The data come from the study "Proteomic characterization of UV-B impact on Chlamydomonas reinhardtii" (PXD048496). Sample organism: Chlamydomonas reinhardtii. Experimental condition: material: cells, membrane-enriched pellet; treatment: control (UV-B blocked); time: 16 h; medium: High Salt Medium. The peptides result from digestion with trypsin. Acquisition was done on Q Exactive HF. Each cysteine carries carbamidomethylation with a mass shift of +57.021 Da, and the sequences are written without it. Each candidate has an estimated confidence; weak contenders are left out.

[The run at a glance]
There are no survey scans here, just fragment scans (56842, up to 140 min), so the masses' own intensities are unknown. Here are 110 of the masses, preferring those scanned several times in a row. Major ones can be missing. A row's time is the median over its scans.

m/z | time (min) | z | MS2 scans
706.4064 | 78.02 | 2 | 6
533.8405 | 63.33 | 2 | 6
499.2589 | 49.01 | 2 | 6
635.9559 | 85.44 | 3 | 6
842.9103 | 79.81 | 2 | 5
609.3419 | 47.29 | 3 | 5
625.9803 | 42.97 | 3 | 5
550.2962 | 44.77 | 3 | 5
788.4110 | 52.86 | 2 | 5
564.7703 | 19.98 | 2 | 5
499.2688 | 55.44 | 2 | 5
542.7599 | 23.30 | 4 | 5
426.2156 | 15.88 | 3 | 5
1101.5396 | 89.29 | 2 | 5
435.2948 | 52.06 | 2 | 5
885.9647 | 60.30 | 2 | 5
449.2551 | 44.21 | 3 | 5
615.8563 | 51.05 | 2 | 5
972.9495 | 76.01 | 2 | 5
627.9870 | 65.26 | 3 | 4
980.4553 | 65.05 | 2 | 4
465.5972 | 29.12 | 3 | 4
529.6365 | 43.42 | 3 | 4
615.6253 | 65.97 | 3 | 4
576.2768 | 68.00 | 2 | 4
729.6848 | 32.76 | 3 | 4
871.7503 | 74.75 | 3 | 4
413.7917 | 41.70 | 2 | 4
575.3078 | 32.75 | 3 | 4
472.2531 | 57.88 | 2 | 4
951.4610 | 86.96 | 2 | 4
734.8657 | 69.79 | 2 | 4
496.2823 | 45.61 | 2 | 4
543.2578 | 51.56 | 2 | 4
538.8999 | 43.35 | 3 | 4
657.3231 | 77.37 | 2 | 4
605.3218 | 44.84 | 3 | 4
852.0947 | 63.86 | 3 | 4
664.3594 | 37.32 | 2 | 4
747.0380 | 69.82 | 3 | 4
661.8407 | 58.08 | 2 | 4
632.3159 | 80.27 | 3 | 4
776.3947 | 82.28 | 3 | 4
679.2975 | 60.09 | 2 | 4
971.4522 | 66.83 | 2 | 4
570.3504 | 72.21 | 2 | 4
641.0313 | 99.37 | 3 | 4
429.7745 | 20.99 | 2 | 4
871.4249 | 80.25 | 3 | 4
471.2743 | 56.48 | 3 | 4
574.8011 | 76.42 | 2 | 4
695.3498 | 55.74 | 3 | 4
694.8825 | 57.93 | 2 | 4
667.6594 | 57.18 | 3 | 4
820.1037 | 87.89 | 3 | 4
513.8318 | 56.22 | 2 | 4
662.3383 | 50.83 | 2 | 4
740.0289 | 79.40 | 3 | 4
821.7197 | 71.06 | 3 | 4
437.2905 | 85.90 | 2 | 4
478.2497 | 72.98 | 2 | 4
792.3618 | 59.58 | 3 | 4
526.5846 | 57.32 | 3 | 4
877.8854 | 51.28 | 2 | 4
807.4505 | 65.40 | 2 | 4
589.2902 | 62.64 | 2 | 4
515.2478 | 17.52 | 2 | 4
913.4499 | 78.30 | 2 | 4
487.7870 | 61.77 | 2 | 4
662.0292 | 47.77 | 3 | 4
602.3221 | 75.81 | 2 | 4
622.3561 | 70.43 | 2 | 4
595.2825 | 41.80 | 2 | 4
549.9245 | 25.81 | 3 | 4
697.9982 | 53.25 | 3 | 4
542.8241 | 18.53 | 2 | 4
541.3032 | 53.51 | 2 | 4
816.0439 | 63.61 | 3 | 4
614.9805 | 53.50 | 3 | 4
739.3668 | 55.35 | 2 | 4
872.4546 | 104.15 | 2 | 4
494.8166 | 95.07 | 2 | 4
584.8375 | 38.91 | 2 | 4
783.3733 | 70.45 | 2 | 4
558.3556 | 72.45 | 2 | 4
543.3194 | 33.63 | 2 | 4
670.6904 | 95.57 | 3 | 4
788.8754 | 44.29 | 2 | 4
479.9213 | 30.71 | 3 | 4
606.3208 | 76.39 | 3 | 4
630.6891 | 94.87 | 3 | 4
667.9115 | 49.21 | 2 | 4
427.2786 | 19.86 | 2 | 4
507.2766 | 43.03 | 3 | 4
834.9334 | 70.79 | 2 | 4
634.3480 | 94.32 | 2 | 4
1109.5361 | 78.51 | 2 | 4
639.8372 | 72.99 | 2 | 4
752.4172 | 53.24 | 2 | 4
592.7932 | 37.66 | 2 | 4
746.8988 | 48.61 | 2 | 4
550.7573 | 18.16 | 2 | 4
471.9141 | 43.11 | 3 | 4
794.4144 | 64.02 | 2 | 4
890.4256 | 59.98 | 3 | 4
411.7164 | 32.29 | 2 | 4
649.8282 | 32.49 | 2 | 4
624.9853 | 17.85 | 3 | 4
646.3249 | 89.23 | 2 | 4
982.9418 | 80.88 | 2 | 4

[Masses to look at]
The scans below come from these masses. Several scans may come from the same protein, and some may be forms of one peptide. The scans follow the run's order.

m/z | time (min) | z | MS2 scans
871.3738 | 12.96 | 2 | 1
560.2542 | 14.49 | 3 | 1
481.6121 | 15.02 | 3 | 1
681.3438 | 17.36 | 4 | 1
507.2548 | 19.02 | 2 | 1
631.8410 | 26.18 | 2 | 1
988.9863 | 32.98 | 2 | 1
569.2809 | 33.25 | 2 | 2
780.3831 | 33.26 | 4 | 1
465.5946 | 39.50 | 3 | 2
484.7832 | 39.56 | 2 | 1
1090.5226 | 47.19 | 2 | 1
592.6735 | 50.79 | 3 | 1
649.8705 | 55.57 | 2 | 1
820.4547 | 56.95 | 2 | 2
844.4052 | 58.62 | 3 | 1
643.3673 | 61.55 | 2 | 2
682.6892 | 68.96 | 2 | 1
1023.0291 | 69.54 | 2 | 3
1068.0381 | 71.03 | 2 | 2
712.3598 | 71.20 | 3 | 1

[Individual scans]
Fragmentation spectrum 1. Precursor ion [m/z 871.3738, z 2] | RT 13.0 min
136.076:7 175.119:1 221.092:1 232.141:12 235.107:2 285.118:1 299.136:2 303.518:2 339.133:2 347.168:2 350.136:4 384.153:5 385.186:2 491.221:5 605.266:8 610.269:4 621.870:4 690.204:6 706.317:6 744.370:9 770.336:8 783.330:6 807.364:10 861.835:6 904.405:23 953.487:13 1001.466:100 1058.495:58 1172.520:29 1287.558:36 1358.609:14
Ranked matches:
#1 GYYADNGPPTTNSGN[+0.9840]GR [firm, 99%]
Source protein: Bacterial surface antigen (D15) domain-containing protein (CHLRE_03g175200v5, A8IE32)
Annotation:
  136.076 imm. Y
  175.119 y1+
  221.092 b2+
  232.141 y2+
  235.107 int YA
  347.168 y3+
  350.136 int YAD
  384.153 b3+
  491.221 y5+
  605.266 y6+
  706.317 y7+
  807.364 y8+
  904.405 y9+
  1001.466 y10+
  1058.495 y11+
  1172.520 y12+
  1287.558 y13+
  1358.609 y14+

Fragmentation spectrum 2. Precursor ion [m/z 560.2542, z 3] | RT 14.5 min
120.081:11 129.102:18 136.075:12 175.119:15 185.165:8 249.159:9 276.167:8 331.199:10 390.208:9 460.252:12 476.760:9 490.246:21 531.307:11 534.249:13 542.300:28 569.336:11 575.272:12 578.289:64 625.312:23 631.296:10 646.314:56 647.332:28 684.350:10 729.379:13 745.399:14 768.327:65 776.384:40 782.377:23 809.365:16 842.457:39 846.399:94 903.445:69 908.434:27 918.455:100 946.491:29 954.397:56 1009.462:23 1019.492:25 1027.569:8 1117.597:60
Ranked matches:
#1 FREGYDEGFSTSQR [firm, 99%]
Source protein: Putative rRNA methyltransferase (CHLRE_12g529500v5, A0A2K3D4Q6)
Annotation:
  120.081 imm. F
  136.075 imm. Y
  175.119 y1+
  390.208 y3+
  490.246 b4+
  578.289 y5+
  768.327 b6+
  782.377 y7+
  954.397 b8+

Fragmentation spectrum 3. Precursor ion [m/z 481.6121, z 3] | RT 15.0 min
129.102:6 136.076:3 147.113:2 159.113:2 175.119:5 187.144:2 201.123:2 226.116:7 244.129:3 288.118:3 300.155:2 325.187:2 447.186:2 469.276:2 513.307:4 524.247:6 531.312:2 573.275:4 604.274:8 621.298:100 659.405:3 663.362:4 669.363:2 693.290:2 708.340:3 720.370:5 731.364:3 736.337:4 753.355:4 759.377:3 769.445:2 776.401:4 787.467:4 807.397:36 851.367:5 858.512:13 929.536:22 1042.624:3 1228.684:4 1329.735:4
Ranked matches:
#1 LTADIAAQKEIAAK [firm, 99%]
Source protein: PCI domain-containing protein (CHLRE_14g632775v5, A0A2K3CYU3)
Annotation:
  129.102 y1-H2O+
  147.113 y1+
  187.144 a2+
  201.123 y2-NH3+
  288.118 int TAD
  300.155 int ADI
  513.307 y5-H2O+
  531.312 y5+
  659.405 y6+
  769.445 y7-H2O+
  787.467 y7+
  858.512 y8+
  929.536 y9+
  1042.624 y10+
  1228.684 y12+
  1329.735 y13+

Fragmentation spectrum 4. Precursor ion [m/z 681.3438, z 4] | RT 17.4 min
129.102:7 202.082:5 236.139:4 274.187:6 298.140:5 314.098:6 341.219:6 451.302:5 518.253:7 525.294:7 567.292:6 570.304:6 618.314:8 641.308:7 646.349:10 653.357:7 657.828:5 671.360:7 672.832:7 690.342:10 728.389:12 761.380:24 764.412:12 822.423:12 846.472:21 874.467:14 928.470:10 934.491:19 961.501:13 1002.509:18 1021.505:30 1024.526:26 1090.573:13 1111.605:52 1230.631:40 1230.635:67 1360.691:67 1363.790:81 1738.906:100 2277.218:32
Ranked matches:
#1 SNEDPEALKPDAPKPTADSLKDEVR [firm, 99%]
Source protein: Mg-protoporphyrin IX chelatase (CHLRE_05g242000v5, A8I531)
Annotation:
  202.082 b2+
  274.187 y2+
  298.140 int PEA
  314.098 b3-NH3+
  518.253 y4+
  567.292 y10++
  646.349 y5+
  671.360 y12-NH3++
  728.389 y13++
  846.472 y7+
  961.501 y8+
  1090.573 y20++
  1230.631 y11+
  1738.906 y16+
  2277.218 y21+

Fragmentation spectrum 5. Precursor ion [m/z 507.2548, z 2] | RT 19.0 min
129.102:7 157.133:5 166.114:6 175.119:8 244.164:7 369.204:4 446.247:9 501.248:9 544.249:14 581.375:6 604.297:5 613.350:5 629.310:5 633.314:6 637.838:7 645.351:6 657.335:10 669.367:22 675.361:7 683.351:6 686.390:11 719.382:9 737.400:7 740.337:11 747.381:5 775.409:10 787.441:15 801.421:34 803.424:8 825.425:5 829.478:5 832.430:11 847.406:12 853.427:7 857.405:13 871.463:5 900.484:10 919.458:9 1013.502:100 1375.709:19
Ranked matches:
#1 [-17.0265]-QDLLDDRR [good, 90%]
Source protein: Bacterial surface antigen (D15) domain-containing protein (CHLRE_03g175200v5, A8IE32)
Annotation:
  175.119 y1+
  446.247 y3+
  544.249 y4-NH3+
  657.335 y5-NH3+
  787.441 y6+
  1013.502 precursor+

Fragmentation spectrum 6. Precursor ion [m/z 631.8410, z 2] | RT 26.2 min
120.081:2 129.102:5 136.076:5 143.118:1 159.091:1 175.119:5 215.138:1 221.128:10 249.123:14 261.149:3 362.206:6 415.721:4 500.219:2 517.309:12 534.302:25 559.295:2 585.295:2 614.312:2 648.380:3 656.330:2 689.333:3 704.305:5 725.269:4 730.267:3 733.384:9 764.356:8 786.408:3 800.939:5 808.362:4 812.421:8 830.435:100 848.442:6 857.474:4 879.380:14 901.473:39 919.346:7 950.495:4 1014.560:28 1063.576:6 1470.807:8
Ranked matches:
#1 TFLAPTDTAVAR [firm, 99%]
Source protein: FAS1 domain-containing protein (CHLRE_17g745097v5, A0A2K3CS22)
Annotation:
  120.081 imm. F
  175.119 y1+
  221.128 a2+
  249.123 b2+
  362.206 b3+
  415.721 y8++
  517.309 y5+
  733.384 y7+
  812.421 y8-H2O+
  830.435 y8+
  901.473 y9+
  1014.560 y10+

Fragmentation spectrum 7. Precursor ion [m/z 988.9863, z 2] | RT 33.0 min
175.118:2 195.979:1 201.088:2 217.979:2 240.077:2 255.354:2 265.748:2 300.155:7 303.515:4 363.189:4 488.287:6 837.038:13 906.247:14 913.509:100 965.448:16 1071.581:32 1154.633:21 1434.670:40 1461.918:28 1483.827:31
Ranked matches:
#1 VAELESEM[+15.9949]GTPSAAVLAER isolated at M+1 [good, 90%]
Source protein: RanBP2-type domain-containing protein (CHLRE_01g034380v5, A0A2K3E711)
Annotation:
  175.118 y1+
  201.088 int AE
  300.155 b3+
  488.287 y4+
  913.509 y9+
  1071.581 y11+
  1434.670 y14+

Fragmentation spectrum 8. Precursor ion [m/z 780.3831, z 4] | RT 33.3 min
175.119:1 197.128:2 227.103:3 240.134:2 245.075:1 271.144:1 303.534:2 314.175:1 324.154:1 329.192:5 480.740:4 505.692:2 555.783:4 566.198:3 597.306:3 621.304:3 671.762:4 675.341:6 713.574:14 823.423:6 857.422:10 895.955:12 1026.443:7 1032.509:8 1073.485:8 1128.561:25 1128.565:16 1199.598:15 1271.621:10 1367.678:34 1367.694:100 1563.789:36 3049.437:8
Ranked matches:
#1 LTAEELAEVDEEPEPVPAAPAHTGAHQPGR [good, 90%]
Source protein: Uncharacterized protein (CHLRE_02g077401v5, A0A2K3E099)
Annotation:
  175.119 y1+
  197.128 b2-H2O+
  227.103 int EP
  240.134 int PAA
  245.075 int DE
  324.154 int PEP
  329.192 y3+
  480.740 y9++
  555.783 y11-H2O++
  597.306 y18+++
  675.341 y14-H2O++
  823.423 y8+
  857.422 b8+
  1073.485 y21-NH3++
  1128.565 y11+
  1199.598 y12+
  1367.694 y14+

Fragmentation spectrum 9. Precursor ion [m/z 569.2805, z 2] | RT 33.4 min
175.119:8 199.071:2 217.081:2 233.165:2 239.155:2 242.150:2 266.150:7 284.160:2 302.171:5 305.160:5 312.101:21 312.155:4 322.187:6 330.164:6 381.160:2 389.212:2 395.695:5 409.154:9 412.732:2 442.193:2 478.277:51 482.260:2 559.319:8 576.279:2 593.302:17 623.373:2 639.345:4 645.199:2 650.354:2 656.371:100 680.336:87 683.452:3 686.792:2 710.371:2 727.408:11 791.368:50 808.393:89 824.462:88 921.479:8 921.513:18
Ranked matches:
#1 ESIVDAAYNR [speculative, 25%]
#2 another sequence or form [fair, 75%]
Source protein: Putative rRNA methyltransferase (CHLRE_12g529500v5, A0A2K3D4Q6), if the peptide is right
Annotation:
  175.119 y1+
  199.071 b2-H2O+
  217.081 b2+
  302.171 a3+
  312.155 b3-H2O+
  330.164 b3+
  395.695 y7-H2O++
  791.368 y7-NH3+
  808.393 y7+
  921.479 y8+

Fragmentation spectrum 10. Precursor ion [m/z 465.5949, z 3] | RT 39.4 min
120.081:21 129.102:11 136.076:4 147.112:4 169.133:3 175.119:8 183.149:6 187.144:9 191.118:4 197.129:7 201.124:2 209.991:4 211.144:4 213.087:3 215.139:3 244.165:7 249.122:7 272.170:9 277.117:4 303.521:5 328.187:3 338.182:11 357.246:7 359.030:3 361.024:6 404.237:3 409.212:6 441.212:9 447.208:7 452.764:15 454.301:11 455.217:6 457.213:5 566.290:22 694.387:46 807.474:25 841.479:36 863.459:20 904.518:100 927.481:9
Ranked matches:
#1 FETLPLKVEYR [firm, 99%]
Source protein: DUF7912 domain-containing protein (CHLRE_06g290150v5, A0A2K3DQ84)
Annotation:
  120.081 imm. F
  136.076 imm. Y
  175.119 y1+
  183.149 int LP-CO
  187.144 int TL-CO
  197.129 int TL-H2O
  211.144 int LP
  215.139 int TL
  249.122 a2+
  277.117 b2+
  338.182 y2+
  404.237 y6++
  452.764 y7++
  566.290 y4+
  694.387 y5+
  807.474 y6+
  904.518 y7+

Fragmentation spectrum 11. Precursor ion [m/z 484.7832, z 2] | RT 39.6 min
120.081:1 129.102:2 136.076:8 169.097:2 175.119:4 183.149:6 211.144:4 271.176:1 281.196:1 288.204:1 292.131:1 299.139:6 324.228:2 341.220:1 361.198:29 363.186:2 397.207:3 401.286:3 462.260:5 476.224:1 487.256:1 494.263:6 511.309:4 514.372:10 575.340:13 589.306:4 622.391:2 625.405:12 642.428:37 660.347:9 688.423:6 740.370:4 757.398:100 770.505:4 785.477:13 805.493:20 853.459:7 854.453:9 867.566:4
Ranked matches:
#1 YYQLLIR [firm, 99%]
Source protein: PCI domain-containing protein (CHLRE_14g632775v5, A0A2K3CYU3)
Annotation:
  136.076 imm. Y
  175.119 y1+
  271.176 y2-NH3+
  288.204 y2+
  299.139 a2+
  401.286 y3+
  514.372 y4+
  625.405 y5-NH3+
  642.428 y5+
  805.493 y6+

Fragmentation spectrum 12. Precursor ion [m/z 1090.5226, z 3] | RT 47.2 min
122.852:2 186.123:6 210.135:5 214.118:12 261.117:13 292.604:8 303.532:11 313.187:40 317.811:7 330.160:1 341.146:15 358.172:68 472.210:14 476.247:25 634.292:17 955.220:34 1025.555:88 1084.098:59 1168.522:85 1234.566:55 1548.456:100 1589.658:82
Ranked matches: no reliable match

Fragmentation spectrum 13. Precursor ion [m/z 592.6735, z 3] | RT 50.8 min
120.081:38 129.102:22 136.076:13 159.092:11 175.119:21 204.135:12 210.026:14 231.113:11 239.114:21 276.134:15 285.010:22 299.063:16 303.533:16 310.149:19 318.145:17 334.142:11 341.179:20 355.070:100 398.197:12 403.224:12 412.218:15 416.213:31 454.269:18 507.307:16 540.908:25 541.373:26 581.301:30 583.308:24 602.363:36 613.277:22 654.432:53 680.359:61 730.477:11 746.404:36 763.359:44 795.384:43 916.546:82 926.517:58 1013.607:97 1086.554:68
Ranked matches:
#1 THAPDKLPFVEPLLAK [good, 90%]
Source protein: ER membrane protein complex subunit 2 (CHLRE_13g579950v5, A0A2K3D0B1)
Annotation:
  120.081 imm. F
  129.102 y1-H2O+
  239.114 b2+
  310.149 b3+
  412.218 int APDK
  454.269 int PDKL
  507.307 y9++
  541.373 y5+
  916.546 y8+
  1013.607 y9+

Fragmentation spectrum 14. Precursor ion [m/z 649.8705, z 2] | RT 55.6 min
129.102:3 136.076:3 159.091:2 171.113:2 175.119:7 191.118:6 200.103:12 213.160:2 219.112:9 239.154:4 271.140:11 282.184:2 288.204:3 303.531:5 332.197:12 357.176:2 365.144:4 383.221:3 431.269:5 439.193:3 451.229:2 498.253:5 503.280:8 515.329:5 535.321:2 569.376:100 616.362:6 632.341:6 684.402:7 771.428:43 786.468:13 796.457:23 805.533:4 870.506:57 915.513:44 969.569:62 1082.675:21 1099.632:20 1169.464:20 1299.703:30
Ranked matches:
#1 AQAIEGLLNLEK [firm, 99%]
Source protein: PCI domain-containing protein (CHLRE_14g632775v5, A0A2K3CYU3)
Annotation:
  129.102 y1-H2O+
  200.103 b2+
  271.140 b3+
  357.176 int NLE
  503.280 y4+
  616.362 y5+
  786.468 y7+
  796.457 b8+
  915.513 y8+
  1099.632 y10+

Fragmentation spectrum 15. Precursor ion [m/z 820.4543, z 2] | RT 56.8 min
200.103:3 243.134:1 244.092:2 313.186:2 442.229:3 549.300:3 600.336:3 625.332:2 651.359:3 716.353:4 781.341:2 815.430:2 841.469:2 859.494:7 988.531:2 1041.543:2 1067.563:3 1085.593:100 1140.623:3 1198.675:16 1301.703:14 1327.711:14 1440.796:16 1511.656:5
Ranked matches:
#1 AQIELPEASTQALLR [good, 90%]
Source protein: ER membrane protein complex subunit 2 (CHLRE_13g579950v5, A0A2K3D0B1)
Annotation:
  200.103 b2+
  243.134 int IE
  313.186 b3+
  442.229 b4+
  859.494 y8+
  988.531 y9+
  1085.593 y10+
  1198.675 y11+
  1327.711 y12+
  1440.796 y13+

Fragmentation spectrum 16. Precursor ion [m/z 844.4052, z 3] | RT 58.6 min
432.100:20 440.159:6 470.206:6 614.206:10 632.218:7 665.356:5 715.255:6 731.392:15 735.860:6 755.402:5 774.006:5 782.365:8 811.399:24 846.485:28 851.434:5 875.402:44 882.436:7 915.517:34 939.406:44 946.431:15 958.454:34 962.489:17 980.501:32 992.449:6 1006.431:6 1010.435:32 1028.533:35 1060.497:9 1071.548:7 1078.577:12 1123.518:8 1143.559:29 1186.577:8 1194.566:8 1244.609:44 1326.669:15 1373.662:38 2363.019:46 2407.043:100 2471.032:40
Ranked matches:
#1 FENQNYAGVTTNNYALDEVVAAK [tentative, 60%]
#2 another sequence or form [tentative, 40%]
Source protein: Photosystem I reaction center subunit IV, chloroplastic (PSAE, P12352), if the peptide is right
Annotation:
  731.392 y7+
  915.517 y9+
  1006.431 b9-NH3+
  1078.577 y10+

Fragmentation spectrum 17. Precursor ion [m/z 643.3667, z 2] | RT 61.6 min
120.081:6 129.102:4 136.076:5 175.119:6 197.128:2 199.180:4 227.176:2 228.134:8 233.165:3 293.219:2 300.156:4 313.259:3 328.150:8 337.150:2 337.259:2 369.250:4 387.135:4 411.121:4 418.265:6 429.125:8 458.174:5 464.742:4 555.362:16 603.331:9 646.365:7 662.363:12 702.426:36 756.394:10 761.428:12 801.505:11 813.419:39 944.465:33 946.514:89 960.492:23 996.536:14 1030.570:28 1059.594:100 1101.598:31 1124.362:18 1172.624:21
Ranked matches:
#1 LAAGGDVFGPLIR [firm, 99%]
Source protein: Peptidase M16C associated domain-containing protein (CHLRE_01g020918v5, A0A2K3E651)
Annotation:
  120.081 imm. F
  175.119 y1+
  555.362 y5+
  702.426 y6+
  801.505 y7+
  1030.570 y10+
  1101.598 y11+
  1172.624 y12+

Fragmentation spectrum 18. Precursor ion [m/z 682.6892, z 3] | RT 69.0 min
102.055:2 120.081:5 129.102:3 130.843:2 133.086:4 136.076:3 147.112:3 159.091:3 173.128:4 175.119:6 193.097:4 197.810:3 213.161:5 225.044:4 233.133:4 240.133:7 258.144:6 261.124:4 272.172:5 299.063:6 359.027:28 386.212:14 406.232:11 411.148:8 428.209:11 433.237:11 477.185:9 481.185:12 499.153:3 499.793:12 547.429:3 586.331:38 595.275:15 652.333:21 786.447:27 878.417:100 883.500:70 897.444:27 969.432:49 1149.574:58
Ranked matches:
#1 M[+15.9949]LFQVDQGLNPSISLPGGR isolated at M+1 [good, 90%]
Source protein: Bacterial surface antigen (D15) domain-containing protein (CHLRE_03g175200v5, A8IE32)
Annotation:
  120.081 imm. F
  175.119 y1+
  233.133 a2+
  261.124 b2+
  386.212 y4+
  586.331 y6+
  786.447 y8+
  883.500 y9+

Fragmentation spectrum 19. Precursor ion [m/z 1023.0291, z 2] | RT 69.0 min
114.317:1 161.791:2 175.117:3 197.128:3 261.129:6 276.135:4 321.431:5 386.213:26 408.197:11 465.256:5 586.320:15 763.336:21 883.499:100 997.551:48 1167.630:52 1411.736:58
Ranked matches:
#1 M[+15.9949]LFQVDQGLNPSISLPGGR [good, 90%]
Source protein: Bacterial surface antigen (D15) domain-containing protein (CHLRE_03g175200v5, A8IE32)
Annotation:
  175.117 y1+
  197.128 b2-CH4SO+
  261.129 b2+
  276.135 int FQ
  386.213 y4+
  408.197 b3+
  586.320 y6+
  883.499 y9+
  997.551 y10+
  1167.630 y12+

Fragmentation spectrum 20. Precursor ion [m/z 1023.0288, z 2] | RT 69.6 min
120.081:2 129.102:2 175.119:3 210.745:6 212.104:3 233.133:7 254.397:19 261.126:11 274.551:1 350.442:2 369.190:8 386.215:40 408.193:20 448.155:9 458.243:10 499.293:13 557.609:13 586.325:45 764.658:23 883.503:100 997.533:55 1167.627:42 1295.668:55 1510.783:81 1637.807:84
Same precursor as scan 19. Recurring here: scan 19's b2+, b3+, y1+, y4+, y6+, y9+, y10+ and y12+.
Ranked matches:
#1 M[+15.9949]LFQVDQGLNPSISLPGGR [firm, 99%]
Source protein: Bacterial surface antigen (D15) domain-containing protein (CHLRE_03g175200v5, A8IE32)
Annotation:
  120.081 imm. F
  175.119 y1+
  233.133 a2+
  261.126 b2+
  369.190 y4-NH3+
  386.215 y4+
  408.193 b3+
  499.293 y5+
  586.325 y6+
  883.503 y9+
  997.533 y10+
  1167.627 y12+

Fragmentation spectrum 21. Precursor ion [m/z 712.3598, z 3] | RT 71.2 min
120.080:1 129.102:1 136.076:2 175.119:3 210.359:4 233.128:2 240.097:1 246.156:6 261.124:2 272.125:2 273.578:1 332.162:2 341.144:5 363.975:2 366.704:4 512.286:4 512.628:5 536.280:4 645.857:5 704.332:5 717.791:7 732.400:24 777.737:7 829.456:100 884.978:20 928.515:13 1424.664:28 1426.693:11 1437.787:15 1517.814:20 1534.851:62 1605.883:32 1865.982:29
Ranked matches:
#1 TSTIFTPGGESEVPPVFVDR [good, 90%]
Source protein: Bacterial surface antigen (D15) domain-containing protein (CHLRE_03g175200v5, A8IE32)
Annotation:
  120.080 imm. F
  175.119 y1+
  272.125 b3-H2O+
  341.144 int PGGE
  366.704 y6++
  536.280 y4+
  732.400 y6+
  829.456 y7+
  928.515 y8+

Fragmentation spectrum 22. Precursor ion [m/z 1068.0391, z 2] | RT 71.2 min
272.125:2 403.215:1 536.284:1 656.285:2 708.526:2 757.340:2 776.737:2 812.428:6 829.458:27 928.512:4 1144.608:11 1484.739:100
The same neutral mass as scan 21, at another charge and at about the same time. Shared peaks include that scan's y4+, y7+ and y8+.
Ranked matches:
#1 TSTIFTPGGESEVPPVFVDR [good, 90%]
Source protein: Bacterial surface antigen (D15) domain-containing protein (CHLRE_03g175200v5, A8IE32)
Annotation:
  272.125 b3-H2O+
  403.215 b4+
  536.284 y4+
  812.428 y7-NH3+
  829.458 y7+
  928.512 y8+
  1144.608 y10+
  1484.739 y14+

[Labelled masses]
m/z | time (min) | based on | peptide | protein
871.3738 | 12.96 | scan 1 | GYYADNGPPTTNSGN[+0.9840]GR | Bacterial surface antigen (D15) domain-containing protein (A8IE32)
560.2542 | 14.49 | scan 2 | FREGYDEGFSTSQR | Putative rRNA methyltransferase (A0A2K3D4Q6)
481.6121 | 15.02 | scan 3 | LTADIAAQKEIAAK | PCI domain-containing protein (A0A2K3CYU3)
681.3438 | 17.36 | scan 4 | SNEDPEALKPDAPKPTADSLKDEVR | Mg-protoporphyrin IX chelatase (A8I531)
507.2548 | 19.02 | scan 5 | [-17.0265]-QDLLDDRR | Bacterial surface antigen (D15) domain-containing protein (A8IE32)
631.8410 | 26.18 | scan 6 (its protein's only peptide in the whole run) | TFLAPTDTAVAR | FAS1 domain-containing protein (A0A2K3CS22) (rests on one peptide)
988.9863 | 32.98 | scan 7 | VAELESEM[+15.9949]GTPSAAVLAER isolated at M+1 | RanBP2-type domain-containing protein (A0A2K3E711)
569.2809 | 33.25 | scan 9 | ESIVDAAYNR (only a guess) | Putative rRNA methyltransferase (A0A2K3D4Q6), if the peptide is right
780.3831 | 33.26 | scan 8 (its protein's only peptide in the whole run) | LTAEELAEVDEEPEPVPAAPAHTGAHQPGR | Uncharacterized protein (A0A2K3E099) (rests on one peptide)
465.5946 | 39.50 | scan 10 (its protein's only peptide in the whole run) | FETLPLKVEYR | DUF7912 domain-containing protein (A0A2K3DQ84) (rests on one peptide)
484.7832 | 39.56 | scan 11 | YYQLLIR | PCI domain-containing protein (A0A2K3CYU3)
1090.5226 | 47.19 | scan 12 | no label | -
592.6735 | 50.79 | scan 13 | THAPDKLPFVEPLLAK | ER membrane protein complex subunit 2 (A0A2K3D0B1)
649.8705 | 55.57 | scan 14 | AQAIEGLLNLEK | PCI domain-containing protein (A0A2K3CYU3)
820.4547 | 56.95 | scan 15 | AQIELPEASTQALLR | ER membrane protein complex subunit 2 (A0A2K3D0B1)
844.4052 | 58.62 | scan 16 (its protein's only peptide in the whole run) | FENQNYAGVTTNNYALDEVVAAK (uncertain) | PSAE, if the peptide is right (rests on one peptide)
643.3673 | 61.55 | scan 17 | LAAGGDVFGPLIR | Peptidase M16C associated domain-containing protein (A0A2K3E651)
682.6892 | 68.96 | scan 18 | M[+15.9949]LFQVDQGLNPSISLPGGR isolated at M+1 | Bacterial surface antigen (D15) domain-containing protein (A8IE32)
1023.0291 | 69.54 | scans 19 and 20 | M[+15.9949]LFQVDQGLNPSISLPGGR | Bacterial surface antigen (D15) domain-containing protein (A8IE32)
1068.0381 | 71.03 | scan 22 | TSTIFTPGGESEVPPVFVDR | Bacterial surface antigen (D15) domain-containing protein (A8IE32)
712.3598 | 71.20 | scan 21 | TSTIFTPGGESEVPPVFVDR | Bacterial surface antigen (D15) domain-containing protein (A8IE32)

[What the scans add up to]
- Scans 1, 5, 18, 19, 20, 21 and 22: 4 peptides of Bacterial surface antigen (D15) domain-containing protein (CHLRE_03g175200v5, A8IE32). These scans cover residues 198-205, 503-522, 567-583 and 610-628 of its 798 residues.
- Scans 3, 11 and 14: 3 peptides of PCI domain-containing protein (CHLRE_14g632775v5, A0A2K3CYU3). These scans cover residues 31-44, 48-59 and 258-264 of its 494 residues.
- Scans 13 and 15: 2 peptides of ER membrane protein complex subunit 2 (CHLRE_13g579950v5, A0A2K3D0B1). These scans cover residues 264-278 and 282-297 of its 306 residues.